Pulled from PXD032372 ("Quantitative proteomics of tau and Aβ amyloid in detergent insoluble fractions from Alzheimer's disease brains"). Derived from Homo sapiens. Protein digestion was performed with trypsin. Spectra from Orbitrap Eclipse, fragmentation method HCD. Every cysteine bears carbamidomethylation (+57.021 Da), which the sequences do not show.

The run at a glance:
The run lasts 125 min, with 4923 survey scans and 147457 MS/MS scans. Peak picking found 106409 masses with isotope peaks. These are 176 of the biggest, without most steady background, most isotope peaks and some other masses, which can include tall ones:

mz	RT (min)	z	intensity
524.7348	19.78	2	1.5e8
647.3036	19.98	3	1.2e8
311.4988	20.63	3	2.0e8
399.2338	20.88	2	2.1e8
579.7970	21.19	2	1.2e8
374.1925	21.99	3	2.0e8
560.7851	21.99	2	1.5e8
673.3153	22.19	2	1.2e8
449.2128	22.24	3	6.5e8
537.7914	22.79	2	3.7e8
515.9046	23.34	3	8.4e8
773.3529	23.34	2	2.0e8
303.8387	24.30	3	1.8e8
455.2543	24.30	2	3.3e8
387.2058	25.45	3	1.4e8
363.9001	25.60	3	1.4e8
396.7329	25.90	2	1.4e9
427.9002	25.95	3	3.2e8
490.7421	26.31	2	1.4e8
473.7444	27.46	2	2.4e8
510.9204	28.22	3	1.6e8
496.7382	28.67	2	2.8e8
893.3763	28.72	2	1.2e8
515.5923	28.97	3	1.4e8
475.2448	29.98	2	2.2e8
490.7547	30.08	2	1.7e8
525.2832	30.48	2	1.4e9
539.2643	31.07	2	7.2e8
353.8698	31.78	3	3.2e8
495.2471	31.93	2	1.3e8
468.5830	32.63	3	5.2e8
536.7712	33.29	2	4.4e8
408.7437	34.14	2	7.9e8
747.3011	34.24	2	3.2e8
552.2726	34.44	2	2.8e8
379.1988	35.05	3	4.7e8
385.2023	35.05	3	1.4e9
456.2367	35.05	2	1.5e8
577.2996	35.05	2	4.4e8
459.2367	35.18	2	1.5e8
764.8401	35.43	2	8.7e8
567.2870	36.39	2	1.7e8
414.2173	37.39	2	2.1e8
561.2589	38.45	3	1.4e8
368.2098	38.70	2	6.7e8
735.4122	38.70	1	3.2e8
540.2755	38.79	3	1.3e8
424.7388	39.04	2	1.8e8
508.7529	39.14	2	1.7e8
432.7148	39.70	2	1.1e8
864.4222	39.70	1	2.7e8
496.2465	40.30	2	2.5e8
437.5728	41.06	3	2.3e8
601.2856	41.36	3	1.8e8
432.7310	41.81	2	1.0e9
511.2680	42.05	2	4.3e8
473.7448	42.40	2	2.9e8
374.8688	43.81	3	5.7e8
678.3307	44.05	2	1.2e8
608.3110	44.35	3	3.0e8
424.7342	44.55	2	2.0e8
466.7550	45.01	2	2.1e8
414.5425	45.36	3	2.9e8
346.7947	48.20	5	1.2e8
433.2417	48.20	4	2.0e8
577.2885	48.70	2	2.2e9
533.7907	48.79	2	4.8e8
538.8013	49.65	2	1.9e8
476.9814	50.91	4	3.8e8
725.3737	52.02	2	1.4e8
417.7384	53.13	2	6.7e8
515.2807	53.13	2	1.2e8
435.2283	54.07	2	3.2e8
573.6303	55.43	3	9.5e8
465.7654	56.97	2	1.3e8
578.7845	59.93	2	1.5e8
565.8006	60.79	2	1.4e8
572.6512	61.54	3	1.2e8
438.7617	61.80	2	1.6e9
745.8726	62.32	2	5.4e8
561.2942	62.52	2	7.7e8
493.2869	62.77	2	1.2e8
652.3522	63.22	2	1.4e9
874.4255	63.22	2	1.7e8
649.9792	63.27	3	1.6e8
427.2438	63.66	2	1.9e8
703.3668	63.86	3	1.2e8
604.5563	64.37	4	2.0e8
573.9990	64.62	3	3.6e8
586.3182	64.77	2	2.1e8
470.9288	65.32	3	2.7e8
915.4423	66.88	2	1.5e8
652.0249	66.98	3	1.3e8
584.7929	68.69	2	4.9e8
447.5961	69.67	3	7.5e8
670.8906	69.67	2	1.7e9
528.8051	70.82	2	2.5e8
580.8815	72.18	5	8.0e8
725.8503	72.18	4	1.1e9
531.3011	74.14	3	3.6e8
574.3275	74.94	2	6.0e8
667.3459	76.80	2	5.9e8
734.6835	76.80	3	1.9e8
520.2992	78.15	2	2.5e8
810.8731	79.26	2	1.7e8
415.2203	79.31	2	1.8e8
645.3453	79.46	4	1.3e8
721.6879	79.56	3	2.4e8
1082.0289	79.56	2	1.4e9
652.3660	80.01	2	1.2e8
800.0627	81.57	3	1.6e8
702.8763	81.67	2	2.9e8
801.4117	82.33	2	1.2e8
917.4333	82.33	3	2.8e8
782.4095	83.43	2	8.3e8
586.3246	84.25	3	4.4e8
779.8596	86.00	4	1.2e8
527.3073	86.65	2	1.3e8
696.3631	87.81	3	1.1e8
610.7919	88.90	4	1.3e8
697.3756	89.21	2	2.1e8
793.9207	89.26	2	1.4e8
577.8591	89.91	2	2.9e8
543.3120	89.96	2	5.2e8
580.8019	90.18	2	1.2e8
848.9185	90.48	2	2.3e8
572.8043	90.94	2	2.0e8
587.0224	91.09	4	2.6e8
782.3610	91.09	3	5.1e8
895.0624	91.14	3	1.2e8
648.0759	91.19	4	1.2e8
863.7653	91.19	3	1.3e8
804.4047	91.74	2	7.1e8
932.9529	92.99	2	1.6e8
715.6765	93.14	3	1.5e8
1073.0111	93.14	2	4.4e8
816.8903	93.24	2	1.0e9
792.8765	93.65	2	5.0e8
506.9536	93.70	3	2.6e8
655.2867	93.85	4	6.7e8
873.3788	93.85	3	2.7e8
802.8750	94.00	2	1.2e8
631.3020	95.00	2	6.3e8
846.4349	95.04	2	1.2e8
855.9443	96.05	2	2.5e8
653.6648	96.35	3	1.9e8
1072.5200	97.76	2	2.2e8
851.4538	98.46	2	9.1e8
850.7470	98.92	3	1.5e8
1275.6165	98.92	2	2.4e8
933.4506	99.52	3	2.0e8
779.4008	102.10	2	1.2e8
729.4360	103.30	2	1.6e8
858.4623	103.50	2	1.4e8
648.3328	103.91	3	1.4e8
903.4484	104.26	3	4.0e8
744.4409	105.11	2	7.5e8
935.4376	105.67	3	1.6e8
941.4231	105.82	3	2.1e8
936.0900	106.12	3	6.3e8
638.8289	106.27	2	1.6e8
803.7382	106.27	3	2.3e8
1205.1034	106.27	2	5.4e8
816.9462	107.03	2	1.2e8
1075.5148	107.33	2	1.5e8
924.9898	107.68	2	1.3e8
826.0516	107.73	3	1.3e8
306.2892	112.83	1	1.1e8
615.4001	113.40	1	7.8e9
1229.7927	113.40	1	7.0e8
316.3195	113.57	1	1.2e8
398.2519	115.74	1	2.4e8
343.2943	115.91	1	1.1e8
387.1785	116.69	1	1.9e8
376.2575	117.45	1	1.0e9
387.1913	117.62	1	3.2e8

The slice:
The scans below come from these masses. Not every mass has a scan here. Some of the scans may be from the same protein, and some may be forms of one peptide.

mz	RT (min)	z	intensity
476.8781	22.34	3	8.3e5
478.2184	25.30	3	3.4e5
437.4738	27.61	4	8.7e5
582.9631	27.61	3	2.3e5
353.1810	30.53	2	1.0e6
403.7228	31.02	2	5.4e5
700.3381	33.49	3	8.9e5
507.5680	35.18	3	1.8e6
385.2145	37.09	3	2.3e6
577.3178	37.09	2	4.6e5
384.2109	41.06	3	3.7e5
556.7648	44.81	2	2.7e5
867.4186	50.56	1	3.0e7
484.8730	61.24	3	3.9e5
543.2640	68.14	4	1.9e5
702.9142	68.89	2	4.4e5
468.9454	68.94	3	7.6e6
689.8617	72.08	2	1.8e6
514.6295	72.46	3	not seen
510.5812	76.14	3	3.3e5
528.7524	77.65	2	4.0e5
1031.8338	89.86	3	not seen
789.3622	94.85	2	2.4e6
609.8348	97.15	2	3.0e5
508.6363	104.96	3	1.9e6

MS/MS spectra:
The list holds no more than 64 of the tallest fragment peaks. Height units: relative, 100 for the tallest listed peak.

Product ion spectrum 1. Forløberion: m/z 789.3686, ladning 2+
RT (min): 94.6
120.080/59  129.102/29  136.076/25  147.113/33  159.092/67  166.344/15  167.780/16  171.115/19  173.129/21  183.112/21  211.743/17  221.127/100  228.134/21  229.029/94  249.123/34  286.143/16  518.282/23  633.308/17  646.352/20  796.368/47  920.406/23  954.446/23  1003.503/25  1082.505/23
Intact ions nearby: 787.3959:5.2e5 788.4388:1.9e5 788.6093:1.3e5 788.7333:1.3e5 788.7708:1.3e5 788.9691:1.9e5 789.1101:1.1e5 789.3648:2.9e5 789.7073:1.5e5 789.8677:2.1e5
Fragment annotation: 120.08 = immonium F | 129.10 = y1-H2O | 136.08 = immonium Y | 147.11 = y1 | 159.09 = immonium W | 171.12 = internal-AV | 221.13 = a2 | 249.12 = b2 | 286.14 = internal-DAV | 518.28 = y4 | 633.31 = y5 | 796.37 = y6
Call: TFTFDAVYDWNAK
Confidence: highly likely, 85%
Protein: Kinesin-like protein KIF3B (KIF3B, O15066)

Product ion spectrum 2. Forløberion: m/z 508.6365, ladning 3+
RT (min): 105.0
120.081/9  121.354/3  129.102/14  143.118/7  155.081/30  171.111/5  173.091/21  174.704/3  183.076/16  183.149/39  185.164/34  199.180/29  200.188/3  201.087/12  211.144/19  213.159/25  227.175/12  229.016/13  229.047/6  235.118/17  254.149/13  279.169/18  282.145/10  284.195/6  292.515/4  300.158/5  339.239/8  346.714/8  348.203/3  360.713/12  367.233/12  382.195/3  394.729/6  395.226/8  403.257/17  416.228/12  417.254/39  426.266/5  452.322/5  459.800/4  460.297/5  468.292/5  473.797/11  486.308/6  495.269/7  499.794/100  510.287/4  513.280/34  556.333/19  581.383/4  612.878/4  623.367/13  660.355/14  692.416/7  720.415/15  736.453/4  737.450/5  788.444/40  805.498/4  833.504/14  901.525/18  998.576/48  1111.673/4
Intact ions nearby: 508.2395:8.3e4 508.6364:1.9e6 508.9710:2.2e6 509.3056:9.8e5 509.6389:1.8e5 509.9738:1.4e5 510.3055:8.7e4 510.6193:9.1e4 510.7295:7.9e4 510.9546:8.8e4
Fragment annotation: 120.08 = immonium F | 143.12 = internal-AV-CO | 171.11 = internal-AV | 173.09 = a2 | 183.08 = b2-H2O | 183.15 = internal-LP-CO | 185.16 = internal-VI-CO | 199.18 = internal-IL-CO | 201.09 = b2 | 211.14 = internal-LP | 213.16 = internal-VI | 227.18 = internal-IL | 235.12 = internal-PH | 279.17 = y2 | 282.15 = b3-H2O | 284.20 = internal-AVI | 300.16 = b3 | 339.24 = internal-PIK | 348.20 = internal-PHL | 394.73 = y6 2+ | 395.23 = b4-H2O | 416.23 = y3 | 452.32 = internal-LPIK | 486.31 = internal-PIKF | 495.27 = y4-H2O | 499.79 = y8 2+ | 513.28 = y4 | 556.33 = y9 2+ | 612.88 = y10 2+ | 623.37 = b6 | 660.36 = y5 | 720.42 = internal-PIKFPH | 736.45 = b7 | 788.44 = y6 | 901.53 = y7 | 998.58 = y8 | 1111.67 = y9
Call: EAVILPIKFPHLF
Confidence: almost certain, 99%
Protein: Vacuolar protein sorting-associated protein 4A (VPS4A, Q9UN37) (or a close relative)

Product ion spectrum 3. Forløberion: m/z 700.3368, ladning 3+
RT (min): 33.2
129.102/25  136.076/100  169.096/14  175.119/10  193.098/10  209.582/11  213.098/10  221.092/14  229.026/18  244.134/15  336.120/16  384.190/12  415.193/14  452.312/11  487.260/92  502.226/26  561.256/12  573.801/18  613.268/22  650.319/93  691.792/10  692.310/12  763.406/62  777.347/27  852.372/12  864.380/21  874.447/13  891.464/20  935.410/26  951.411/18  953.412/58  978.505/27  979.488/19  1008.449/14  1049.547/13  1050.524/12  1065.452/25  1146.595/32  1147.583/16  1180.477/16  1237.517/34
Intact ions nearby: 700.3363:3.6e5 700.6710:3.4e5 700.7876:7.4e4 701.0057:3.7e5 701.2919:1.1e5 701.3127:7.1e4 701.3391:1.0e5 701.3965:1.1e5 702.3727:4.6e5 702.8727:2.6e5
Fragment annotation: 136.08 = immonium Y | 169.10 = internal-PA | 175.12 = y1 | 244.13 = y4 2+ | 384.19 = internal-PASQ | 487.26 = y4 | 561.26 = b13 2+ | 573.80 = y10 2+ | 650.32 = y5 | 763.41 = y6 | 777.35 = b9-H2O | 852.37 = b10 | 874.45 = y7-NH3 | 891.46 = y7 | 935.41 = b11-H2O | 953.41 = b11 | 978.51 = y8 | 1049.55 = y9 | 1146.60 = y10
Call: KSGSSSSSSGTPASQLYPQSR
Confidence: highly likely, 90%
Protein: Kinesin-like protein KIF3B (KIF3B, O15066)

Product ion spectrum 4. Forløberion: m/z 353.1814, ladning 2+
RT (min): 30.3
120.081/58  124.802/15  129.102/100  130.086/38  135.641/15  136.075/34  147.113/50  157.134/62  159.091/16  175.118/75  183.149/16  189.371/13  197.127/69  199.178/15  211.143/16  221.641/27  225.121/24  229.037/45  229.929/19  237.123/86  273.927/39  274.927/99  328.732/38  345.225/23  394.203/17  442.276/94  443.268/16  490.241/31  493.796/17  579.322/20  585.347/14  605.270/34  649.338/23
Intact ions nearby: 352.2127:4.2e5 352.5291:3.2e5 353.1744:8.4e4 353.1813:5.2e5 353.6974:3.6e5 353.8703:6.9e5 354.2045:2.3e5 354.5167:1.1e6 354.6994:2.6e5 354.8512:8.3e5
Fragment annotation: nothing assigned
Call: not identified

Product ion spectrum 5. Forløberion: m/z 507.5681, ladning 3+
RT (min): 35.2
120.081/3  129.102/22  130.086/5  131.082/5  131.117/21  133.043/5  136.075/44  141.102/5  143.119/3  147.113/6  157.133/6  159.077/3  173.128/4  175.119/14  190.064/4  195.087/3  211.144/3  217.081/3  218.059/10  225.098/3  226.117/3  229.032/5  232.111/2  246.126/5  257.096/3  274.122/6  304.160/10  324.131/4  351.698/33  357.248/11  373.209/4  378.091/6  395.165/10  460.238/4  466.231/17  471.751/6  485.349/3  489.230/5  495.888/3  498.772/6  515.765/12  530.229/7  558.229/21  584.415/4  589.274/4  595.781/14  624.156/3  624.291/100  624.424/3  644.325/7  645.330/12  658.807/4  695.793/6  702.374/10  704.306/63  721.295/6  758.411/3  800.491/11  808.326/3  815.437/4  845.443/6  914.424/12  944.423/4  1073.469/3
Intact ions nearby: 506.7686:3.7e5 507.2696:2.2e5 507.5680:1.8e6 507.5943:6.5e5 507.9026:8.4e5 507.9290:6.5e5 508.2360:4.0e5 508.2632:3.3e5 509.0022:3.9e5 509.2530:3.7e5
Fragment annotation: 133.04 = immonium C(cam) | 175.12 = y1 | 190.06 = internal-CG-CO | 218.06 = internal-CG | 246.13 = a2 | 274.12 = b2 | 304.16 = y2 | 351.70 = y5 2+ | 378.09 = internal-CGC | 466.23 = y8 2+ | 515.77 = y9 2+ | 595.78 = y10 2+ | 624.29 = y11 2+ | 695.79 = y12-NH3 2+ | 704.31 = y12 2+ | 914.42 = y8-NH3
Call: LCGCVGGDLREER
Confidence: almost certain, 99%
Protein: Malonate--CoA ligase ACSF3, mitochondrial (ACSF3, Q4G176)

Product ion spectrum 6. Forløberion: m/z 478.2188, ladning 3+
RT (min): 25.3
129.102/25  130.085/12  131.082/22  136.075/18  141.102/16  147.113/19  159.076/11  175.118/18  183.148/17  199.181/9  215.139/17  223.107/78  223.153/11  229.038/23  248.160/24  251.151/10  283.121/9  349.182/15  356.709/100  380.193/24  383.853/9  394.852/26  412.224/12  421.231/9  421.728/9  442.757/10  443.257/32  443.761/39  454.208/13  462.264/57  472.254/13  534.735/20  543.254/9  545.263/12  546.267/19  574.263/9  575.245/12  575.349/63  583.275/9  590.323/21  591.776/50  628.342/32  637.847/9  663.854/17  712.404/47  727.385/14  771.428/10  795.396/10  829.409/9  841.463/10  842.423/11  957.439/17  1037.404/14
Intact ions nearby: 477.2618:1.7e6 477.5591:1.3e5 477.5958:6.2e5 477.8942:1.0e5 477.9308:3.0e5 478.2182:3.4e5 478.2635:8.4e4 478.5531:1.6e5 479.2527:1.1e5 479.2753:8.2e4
Fragment annotation: 136.08 = immonium Y | 175.12 = y1 | 223.11 = a2 | 394.85 = y10 3+ | 534.74 = y9-NH3 2+ | 543.25 = y9 2+ | 583.28 = y10-NH3 2+ | 590.32 = y5 | 591.78 = y10 2+ | 727.39 = y6 | 842.42 = y7 | 957.44 = y8
Call: SYPQDDHSNLTR
Confidence: almost certain, 99%
Protein: Phenylalanine--tRNA ligase, mitochondrial (FARS2, O95363)

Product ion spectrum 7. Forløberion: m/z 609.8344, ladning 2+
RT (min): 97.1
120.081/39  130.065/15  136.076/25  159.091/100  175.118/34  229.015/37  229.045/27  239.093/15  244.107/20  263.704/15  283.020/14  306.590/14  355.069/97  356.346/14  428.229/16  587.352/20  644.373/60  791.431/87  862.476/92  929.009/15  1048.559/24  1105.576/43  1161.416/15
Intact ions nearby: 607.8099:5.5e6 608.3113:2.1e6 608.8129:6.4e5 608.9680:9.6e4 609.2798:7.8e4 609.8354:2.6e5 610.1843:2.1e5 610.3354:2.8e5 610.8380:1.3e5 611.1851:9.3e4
Fragment annotation: 120.08 = immonium F | 159.09 = immonium W | 175.12 = y1 | 244.11 = internal-GW | 428.23 = b4 | 587.35 = y5 | 644.37 = y6 | 791.43 = y7 | 862.48 = y8 | 1048.56 = y9 | 1105.58 = y10
Call: IGWAFGLGLER
Confidence: almost certain, 99%
Protein: Phenylalanine--tRNA ligase, mitochondrial (FARS2, O95363)

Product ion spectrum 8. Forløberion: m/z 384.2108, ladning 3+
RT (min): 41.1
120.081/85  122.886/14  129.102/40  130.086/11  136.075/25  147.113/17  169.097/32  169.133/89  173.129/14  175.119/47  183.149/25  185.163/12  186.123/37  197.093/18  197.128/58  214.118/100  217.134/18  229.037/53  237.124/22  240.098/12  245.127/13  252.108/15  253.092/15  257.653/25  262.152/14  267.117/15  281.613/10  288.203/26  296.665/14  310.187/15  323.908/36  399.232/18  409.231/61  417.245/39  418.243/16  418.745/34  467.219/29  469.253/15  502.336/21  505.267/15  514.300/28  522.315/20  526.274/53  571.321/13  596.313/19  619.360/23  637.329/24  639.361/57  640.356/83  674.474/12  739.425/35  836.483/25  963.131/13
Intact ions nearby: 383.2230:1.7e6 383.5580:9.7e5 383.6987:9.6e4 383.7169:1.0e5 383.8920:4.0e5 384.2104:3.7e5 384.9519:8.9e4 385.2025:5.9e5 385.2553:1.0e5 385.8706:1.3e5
Fragment annotation: 175.12 = y1 | 197.13 = b2-H2O | 257.65 = y4 2+ | 288.20 = y2 | 399.23 = y3-H2O | 417.25 = y3 | 467.22 = b4 | 514.30 = y4 | 571.32 = y5 | 637.33 = b6
Call: TLHDIGPEIR
Confidence: almost certain, 99%
Protein: Voltage-dependent L-type calcium channel subunit alpha-1C (CACNA1C, Q13936) (or a close relative)

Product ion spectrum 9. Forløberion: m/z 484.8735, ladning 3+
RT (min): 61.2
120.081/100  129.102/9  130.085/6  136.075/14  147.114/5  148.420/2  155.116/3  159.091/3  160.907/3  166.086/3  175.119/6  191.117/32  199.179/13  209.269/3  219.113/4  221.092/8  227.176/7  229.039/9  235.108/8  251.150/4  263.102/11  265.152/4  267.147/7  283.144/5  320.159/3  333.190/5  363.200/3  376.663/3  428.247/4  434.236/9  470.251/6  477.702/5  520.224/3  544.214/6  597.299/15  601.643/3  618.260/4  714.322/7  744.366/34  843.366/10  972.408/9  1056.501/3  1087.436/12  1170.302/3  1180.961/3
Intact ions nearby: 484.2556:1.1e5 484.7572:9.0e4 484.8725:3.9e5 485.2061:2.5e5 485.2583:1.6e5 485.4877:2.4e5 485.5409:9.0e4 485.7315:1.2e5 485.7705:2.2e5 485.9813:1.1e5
Fragment annotation: 120.08 = immonium F | 129.10 = y1-H2O | 130.09 = y1-NH3 | 147.11 = y1 | 159.09 = immonium W | 191.12 = a2 | 219.11 = b2 | 235.11 = internal-FD-CO | 263.10 = internal-FD | 333.19 = y2 | 470.25 = y3 | 477.70 = y7-H2O 2+ | 714.32 = y5 | 843.37 = y6 | 972.41 = y7 | 1087.44 = y8
Call: AFFDEEEDHWK
Confidence: almost certain, 99%
Protein: Kinesin-like protein KIF3B (KIF3B, O15066)

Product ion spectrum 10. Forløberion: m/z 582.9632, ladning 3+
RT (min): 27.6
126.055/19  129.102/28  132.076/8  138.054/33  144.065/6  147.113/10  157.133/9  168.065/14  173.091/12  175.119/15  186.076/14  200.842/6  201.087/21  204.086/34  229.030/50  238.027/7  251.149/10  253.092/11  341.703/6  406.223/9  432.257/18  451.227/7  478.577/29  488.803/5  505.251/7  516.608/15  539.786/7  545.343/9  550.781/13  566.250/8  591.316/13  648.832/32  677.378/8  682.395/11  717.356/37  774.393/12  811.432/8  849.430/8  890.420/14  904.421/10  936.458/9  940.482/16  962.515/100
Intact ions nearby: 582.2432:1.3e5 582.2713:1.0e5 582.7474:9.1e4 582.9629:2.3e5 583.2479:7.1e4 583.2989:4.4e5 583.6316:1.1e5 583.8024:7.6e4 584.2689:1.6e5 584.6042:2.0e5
Fragment annotation: 173.09 = a2 | 175.12 = y1 | 201.09 = b2 | 341.70 = y5 2+ | 406.22 = y6 2+ | 432.26 = y3 | 451.23 = b4 | 478.58 = y11 3+ | 545.34 = y4 | 566.25 = b5 | 591.32 = y9 2+ | 648.83 = y10 2+ | 682.40 = y5 | 717.36 = y11 2+ | 811.43 = y6 | 936.46 = b8 | 940.48 = y7
Call: AEIHDLQEEHIKER
Confidence: almost certain, 99%
Protein: Kinesin-like protein KIF3B (KIF3B, O15066)

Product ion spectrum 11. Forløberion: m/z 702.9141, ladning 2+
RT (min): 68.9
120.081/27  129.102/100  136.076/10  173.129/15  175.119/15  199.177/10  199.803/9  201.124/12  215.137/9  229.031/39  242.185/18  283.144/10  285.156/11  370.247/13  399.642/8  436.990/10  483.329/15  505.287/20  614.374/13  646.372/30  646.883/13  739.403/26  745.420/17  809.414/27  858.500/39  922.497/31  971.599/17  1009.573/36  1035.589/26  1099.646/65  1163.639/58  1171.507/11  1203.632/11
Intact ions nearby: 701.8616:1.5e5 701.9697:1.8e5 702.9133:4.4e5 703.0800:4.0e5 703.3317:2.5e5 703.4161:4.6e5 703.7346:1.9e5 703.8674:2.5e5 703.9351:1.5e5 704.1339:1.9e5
Fragment annotation: 175.12 = y1 | 242.19 = b2 | 370.25 = b4 | 483.33 = b5 | 614.37 = y12-CH4SO 2+ | 646.37 = y12 2+ | 745.42 = y7-CH4SO | 809.41 = y7 | 858.50 = y8-CH4SO | 922.50 = y8 | 1035.59 = y9 | 1099.65 = y11-CH4SO | 1163.64 = y11
Call: LKGAILTTM(+15.99)LATR
Confidence: highly likely, 90%
Protein: Calcium/calmodulin-dependent protein kinase type II subunit alpha (CAMK2A, Q9UQM7) (or a close relative)

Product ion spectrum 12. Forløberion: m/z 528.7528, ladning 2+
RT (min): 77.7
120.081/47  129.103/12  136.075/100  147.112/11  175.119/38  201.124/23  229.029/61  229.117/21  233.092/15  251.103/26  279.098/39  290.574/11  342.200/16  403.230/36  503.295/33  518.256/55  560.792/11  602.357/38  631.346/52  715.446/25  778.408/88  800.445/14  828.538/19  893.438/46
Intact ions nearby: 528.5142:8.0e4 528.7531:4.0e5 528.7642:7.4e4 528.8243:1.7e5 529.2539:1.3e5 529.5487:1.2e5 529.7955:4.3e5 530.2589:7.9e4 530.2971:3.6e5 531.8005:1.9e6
Fragment annotation: 120.08 = immonium F | 136.08 = immonium Y | 175.12 = y1 | 201.12 = internal-ID-CO | 229.12 = internal-ID | 251.10 = a2 | 279.10 = b2 | 342.20 = internal-IDL | 403.23 = y3 | 518.26 = y4 | 631.35 = y5 | 778.41 = y6 | 893.44 = y7
Call: YDFIDLDR
Confidence: almost certain, 99%
Protein: Dipeptidyl peptidase 8 (DPP8, Q6V1X1)

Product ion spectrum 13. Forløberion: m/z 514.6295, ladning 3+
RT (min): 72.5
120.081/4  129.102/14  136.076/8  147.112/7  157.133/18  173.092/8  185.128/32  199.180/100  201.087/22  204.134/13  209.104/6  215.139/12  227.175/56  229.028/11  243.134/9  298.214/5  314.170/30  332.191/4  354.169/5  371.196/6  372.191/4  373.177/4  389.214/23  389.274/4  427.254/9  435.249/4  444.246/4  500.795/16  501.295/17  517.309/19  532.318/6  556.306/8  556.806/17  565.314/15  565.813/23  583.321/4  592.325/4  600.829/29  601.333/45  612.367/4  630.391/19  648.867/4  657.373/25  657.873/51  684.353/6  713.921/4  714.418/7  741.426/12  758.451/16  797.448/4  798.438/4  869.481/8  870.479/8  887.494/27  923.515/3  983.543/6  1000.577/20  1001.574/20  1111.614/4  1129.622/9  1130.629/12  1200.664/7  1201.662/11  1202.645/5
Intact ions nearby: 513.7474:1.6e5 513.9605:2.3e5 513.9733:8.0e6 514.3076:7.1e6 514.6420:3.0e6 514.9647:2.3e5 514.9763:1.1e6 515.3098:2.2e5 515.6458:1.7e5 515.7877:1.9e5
Fragment annotation: nothing assigned
Call: unknown
Some peaks fit a peptide that may have been co-isolated: ILLAELEQLKGQGK, charge 3, m/z 513.97; its peaks: 147.11 = y1 | 204.13 = y2 | 227.18 = b2 | 332.19 = y3 | 389.21 = y4 | 517.31 = y5 | 630.39 = y6 | 758.45 = y7 | 887.49 = y8 | 1000.58 = y9 | 1129.62 = y10 | 1200.66 = y11

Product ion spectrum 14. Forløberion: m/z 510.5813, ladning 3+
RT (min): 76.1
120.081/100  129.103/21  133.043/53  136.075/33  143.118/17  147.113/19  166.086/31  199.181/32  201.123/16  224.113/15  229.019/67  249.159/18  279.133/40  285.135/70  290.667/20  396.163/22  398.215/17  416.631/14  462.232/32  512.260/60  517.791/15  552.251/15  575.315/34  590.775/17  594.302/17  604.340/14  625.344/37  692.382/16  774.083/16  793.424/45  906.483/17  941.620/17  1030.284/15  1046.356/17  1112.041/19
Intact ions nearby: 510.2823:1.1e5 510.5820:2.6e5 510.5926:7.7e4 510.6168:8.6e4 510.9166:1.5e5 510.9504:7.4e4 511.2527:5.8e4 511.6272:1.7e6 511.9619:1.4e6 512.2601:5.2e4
Fragment annotation: 120.08 = immonium F | 133.04 = immonium C(cam) | 166.09 = y1 | 285.14 = b2 | 396.16 = internal-SGNH | 398.22 = b3 | 512.26 = b4 | 590.78 = b10 2+ | 625.34 = b5
Call: FHINLCSGNHIAF
Confidence: almost certain, 99%
Protein: Galectin-9 (LGALS9, O00182)

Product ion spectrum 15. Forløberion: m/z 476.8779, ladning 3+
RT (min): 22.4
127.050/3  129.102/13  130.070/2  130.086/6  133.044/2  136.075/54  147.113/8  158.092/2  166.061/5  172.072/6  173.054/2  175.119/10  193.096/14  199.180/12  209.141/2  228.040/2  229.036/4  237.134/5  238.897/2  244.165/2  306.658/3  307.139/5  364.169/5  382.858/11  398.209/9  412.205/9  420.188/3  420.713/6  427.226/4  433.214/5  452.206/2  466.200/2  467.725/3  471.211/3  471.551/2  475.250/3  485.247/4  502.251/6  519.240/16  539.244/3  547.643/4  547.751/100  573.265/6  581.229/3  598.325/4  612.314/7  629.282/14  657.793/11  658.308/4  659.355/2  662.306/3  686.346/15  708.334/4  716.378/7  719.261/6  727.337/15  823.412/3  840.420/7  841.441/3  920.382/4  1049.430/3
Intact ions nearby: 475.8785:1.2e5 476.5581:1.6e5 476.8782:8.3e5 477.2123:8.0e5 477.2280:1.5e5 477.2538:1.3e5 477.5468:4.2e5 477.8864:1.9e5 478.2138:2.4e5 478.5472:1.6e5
Fragment annotation: nothing assigned
Call: unassigned

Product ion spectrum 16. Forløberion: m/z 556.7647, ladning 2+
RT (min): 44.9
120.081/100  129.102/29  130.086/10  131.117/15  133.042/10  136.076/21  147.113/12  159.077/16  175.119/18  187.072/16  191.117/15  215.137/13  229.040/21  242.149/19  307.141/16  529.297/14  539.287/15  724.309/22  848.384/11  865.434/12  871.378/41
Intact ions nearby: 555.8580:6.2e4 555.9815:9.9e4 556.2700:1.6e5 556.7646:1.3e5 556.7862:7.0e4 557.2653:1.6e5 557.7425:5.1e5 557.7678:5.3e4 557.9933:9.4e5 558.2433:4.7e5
Fragment annotation: 120.08 = immonium F | 129.10 = y1-H2O | 130.09 = y1-NH3 | 133.04 = immonium C(cam) | 147.11 = y1 | 242.15 = b2 | 307.14 = y2 | 724.31 = y6 | 871.38 = y7
Call: IQFACSVCK
Confidence: highly likely, 90%
Protein: A-kinase anchor protein 8 (AKAP8, O43823)

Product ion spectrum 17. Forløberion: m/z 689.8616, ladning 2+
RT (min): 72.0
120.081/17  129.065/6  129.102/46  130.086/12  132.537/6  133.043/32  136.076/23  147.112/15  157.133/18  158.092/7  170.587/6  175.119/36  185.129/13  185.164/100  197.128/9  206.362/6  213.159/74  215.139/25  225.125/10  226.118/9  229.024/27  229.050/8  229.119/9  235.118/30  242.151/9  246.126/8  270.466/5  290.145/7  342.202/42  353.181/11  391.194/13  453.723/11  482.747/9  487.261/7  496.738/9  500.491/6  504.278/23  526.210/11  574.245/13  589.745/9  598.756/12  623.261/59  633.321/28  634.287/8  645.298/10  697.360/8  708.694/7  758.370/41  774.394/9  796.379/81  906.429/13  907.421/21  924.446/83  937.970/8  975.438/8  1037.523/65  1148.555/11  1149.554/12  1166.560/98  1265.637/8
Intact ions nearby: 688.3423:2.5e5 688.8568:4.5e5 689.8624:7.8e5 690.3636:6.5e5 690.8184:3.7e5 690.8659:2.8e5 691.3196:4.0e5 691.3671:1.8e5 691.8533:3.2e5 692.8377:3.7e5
Fragment annotation: 136.08 = immonium Y | 158.09 = y1-NH3 | 175.12 = y1 | 185.16 = a2 | 197.13 = internal-LT-H2O | 213.16 = b2 | 215.14 = internal-LT | 229.12 = internal-VE | 242.15 = internal-IQ | 290.15 = y2 | 342.20 = b3 | 391.19 = y3 | 453.72 = y7-H2O 2+ | 504.28 = y4 | 633.32 = y5 | 796.38 = y6 | 906.43 = y7-H2O | 907.42 = y7-NH3 | 924.45 = y7 | 1037.52 = y8 | 1148.56 = y9-H2O | 1149.55 = y9-H2O iso1 | 1166.56 = y9 | 1265.64 = y10
Call: LVEIQYELTDR
Confidence: almost certain, 99%
Protein: ARF GTPase-activating protein GIT2 (GIT2, Q14161)

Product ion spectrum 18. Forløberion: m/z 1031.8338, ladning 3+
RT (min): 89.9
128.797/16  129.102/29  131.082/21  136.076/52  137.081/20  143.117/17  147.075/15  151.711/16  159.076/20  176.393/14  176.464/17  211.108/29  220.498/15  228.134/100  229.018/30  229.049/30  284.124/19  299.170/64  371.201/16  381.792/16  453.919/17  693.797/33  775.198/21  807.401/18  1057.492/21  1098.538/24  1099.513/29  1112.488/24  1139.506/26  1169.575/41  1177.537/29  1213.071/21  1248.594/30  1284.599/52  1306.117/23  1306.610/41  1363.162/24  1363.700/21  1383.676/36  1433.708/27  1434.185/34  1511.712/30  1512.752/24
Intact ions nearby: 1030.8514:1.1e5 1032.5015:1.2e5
Fragment annotation: 129.10 = y1-H2O | 131.08 = internal-AS-CO | 159.08 = internal-AS | 211.11 = b2-NH3 | 228.13 = b2 | 299.17 = b3 | 1098.54 = y10 | 1112.49 = y20-NH3 2+ | 1169.58 = y11 | 1177.54 = y21 2+ | 1213.07 = y22 2+ | 1248.59 = y23 2+ | 1284.60 = y12 | 1306.12 = y24 2+ | 1306.61 = y24 2+ iso1 | 1383.68 = y13 | 1433.71 = y27 2+ | 1511.71 = y14
Call: VQAALDAALQDEDEIQVDASSFESTANKK
Confidence: highly likely, 90%
Protein: Kinesin-like protein KIF3B (KIF3B, O15066)

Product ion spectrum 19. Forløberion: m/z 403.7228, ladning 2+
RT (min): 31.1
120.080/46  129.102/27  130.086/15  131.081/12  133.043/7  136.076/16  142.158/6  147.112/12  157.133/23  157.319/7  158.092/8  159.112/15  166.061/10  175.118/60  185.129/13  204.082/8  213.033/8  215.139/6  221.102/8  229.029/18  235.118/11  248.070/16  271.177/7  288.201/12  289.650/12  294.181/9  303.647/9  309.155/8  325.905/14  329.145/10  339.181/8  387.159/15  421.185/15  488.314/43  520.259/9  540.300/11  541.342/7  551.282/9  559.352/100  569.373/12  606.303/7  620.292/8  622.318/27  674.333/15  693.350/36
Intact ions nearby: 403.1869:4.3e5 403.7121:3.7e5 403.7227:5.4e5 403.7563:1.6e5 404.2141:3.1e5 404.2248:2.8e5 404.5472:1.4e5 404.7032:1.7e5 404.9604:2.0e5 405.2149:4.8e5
Fragment annotation: 120.08 = immonium F | 129.10 = y1-H2O | 130.09 = y1-NH3 | 147.11 = y1 | 157.13 = a2 | 185.13 = b2 | 294.18 = y2 | 329.15 = internal-AEQ | 551.28 = y4 | 622.32 = y5 | 693.35 = y6
Call: LAAEQFK
Confidence: highly likely, 85%
Protein: A-kinase anchor protein 8 (AKAP8, O43823)

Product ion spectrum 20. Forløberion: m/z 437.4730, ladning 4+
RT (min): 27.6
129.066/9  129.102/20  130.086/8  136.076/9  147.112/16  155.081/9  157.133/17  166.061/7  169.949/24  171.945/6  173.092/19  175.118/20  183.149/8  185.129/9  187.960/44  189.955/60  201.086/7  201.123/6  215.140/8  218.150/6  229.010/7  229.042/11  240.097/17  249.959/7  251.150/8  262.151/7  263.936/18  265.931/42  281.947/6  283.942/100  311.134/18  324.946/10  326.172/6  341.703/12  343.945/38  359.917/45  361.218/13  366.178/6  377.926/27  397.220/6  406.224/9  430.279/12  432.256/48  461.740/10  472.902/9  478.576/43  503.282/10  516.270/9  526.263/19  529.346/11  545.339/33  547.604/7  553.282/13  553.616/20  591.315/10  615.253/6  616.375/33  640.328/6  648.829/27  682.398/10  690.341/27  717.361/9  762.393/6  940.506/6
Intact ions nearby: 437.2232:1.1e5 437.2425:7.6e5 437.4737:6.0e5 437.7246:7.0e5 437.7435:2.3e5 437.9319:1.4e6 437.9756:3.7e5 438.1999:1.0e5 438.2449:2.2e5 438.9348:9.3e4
The same neutral mass as scan 10, at another charge and at about the same time. Recurring here: scan 10's y4, y5, y5 2+, y6 2+, y9 2+, y10 2+, y11 2+ and y11 3+.
Fragment annotation: 173.09 = a2 | 175.12 = y1 | 201.09 = b2 | 341.70 = y5 2+ | 366.18 = internal-IHD | 397.22 = y6-H2O 2+ | 406.22 = y6 2+ | 432.26 = y3 | 461.74 = y7-H2O 2+ | 478.58 = y11 3+ | 516.27 = y12 3+ | 526.26 = y8-NH3 2+ | 545.34 = y4 | 591.32 = y9 2+ | 648.83 = y10 2+ | 682.40 = y5 | 717.36 = y11 2+
Call: AEIHDLQEEHIKER
Confidence: almost certain, 99%
Protein: Kinesin-like protein KIF3B (KIF3B, O15066)

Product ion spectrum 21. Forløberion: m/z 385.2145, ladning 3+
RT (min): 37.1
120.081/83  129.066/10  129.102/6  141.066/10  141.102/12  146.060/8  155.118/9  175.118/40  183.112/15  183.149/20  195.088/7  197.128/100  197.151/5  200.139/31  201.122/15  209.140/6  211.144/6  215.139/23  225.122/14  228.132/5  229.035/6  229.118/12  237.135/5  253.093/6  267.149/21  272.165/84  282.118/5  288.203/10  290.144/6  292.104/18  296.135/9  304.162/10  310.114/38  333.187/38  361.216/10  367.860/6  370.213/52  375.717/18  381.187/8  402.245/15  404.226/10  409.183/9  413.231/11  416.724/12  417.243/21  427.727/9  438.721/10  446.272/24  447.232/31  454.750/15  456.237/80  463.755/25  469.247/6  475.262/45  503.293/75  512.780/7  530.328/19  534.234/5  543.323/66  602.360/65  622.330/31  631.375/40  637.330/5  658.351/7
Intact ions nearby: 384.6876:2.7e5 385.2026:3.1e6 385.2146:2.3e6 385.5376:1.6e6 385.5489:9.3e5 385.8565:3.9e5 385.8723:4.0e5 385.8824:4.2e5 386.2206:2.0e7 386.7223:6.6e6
Fragment annotation: 175.12 = y1 | 200.14 = a2 | 228.13 = b2 | 304.16 = y2 | 375.72 = y6-H2O 2+ | 404.23 = y7-H2O 2+ | 413.23 = y7 2+ | 417.24 = y3 | 454.75 = y8-H2O 2+ | 463.76 = y8 2+ | 530.33 = y4 | 631.38 = y5
Call: NITGHTLLER
Confidence: almost certain, 99%
Protein: Malonate--CoA ligase ACSF3, mitochondrial (ACSF3, Q4G176)

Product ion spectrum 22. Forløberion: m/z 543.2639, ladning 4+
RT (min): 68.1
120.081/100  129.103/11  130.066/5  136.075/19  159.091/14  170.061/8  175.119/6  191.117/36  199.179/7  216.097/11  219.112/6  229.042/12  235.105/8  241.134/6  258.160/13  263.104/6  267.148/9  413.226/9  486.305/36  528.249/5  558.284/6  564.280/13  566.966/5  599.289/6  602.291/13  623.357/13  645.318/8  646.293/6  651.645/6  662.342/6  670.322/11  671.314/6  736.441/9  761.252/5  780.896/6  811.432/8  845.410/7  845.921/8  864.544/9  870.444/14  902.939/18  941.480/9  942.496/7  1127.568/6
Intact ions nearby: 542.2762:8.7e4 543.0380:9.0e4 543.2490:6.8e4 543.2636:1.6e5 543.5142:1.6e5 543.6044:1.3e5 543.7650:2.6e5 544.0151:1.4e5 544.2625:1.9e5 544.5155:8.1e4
Fragment annotation: 120.08 = immonium F | 159.09 = immonium W | 175.12 = y1 | 191.12 = a2 | 219.11 = b2 | 235.11 = internal-FD-CO | 258.16 = y2-H2O | 263.10 = internal-FD | 486.31 = y4 | 602.29 = y14 3+ | 623.36 = y5 | 736.44 = y6 | 780.90 = y12 2+ | 845.41 = y13 2+ | 864.54 = y7 | 902.94 = y14 2+
Call: AFFDEEEDHWKLHPITR
Confidence: almost certain, 99%
Protein: Kinesin-like protein KIF3B (KIF3B, O15066)

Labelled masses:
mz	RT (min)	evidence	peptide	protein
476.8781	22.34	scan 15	not assigned	-
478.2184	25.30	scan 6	SYPQDDHSNLTR	FARS2
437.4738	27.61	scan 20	AEIHDLQEEHIKER	KIF3B
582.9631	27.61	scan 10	AEIHDLQEEHIKER	KIF3B
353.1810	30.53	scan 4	not assigned	-
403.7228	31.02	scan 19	LAAEQFK	AKAP8
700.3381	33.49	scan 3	KSGSSSSSSGTPASQLYPQSR	KIF3B
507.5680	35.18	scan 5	LCGCVGGDLREER	ACSF3
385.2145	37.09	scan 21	NITGHTLLER	ACSF3
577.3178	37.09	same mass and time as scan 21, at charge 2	NITGHTLLER	ACSF3
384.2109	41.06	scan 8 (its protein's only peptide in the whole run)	TLHDIGPEIR	CACNA1C (or a close relative) (rests on one peptide)
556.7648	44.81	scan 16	IQFACSVCK	AKAP8
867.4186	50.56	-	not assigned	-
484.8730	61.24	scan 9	AFFDEEEDHWK	KIF3B
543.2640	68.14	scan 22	AFFDEEEDHWKLHPITR	KIF3B
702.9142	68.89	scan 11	LKGAILTTM(+15.99)LATR	CAMK2A (or a close relative)
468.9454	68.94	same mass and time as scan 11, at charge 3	LKGAILTTM(+15.99)LATR	CAMK2A (or a close relative)
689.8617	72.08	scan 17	LVEIQYELTDR	GIT2
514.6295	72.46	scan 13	not assigned	-
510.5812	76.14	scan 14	FHINLCSGNHIAF	LGALS9
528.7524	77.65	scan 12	YDFIDLDR	DPP8
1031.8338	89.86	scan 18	VQAALDAALQDEDEIQVDASSFESTANKK	KIF3B
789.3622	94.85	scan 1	TFTFDAVYDWNAK	KIF3B
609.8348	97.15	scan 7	IGWAFGLGLER	FARS2
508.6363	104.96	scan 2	EAVILPIKFPHLF	VPS4A (or a close relative)

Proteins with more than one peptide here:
- Scans 1, 3, 9, 10, 18, 20 and 22: 6 peptides of Kinesin-like protein KIF3B (KIF3B, O15066). These scans cover residues 56-68, 553-566, 603-619, 684-712 and 722-742 of its 747 residues.
- Scans 5 and 21: 2 peptides of Malonate--CoA ligase ACSF3, mitochondrial (ACSF3, Q4G176). These scans cover residues 85-97 and 345-354 of its 576 residues.
- Scans 6 and 7: 2 peptides of Phenylalanine--tRNA ligase, mitochondrial (FARS2, O95363). These scans cover residues 57-68 and 308-318 of its 451 residues.
- Scans 16 and 19: 2 peptides of A-kinase anchor protein 8 (AKAP8, O43823). These scans cover residues 388-396 and 510-516 of its 692 residues.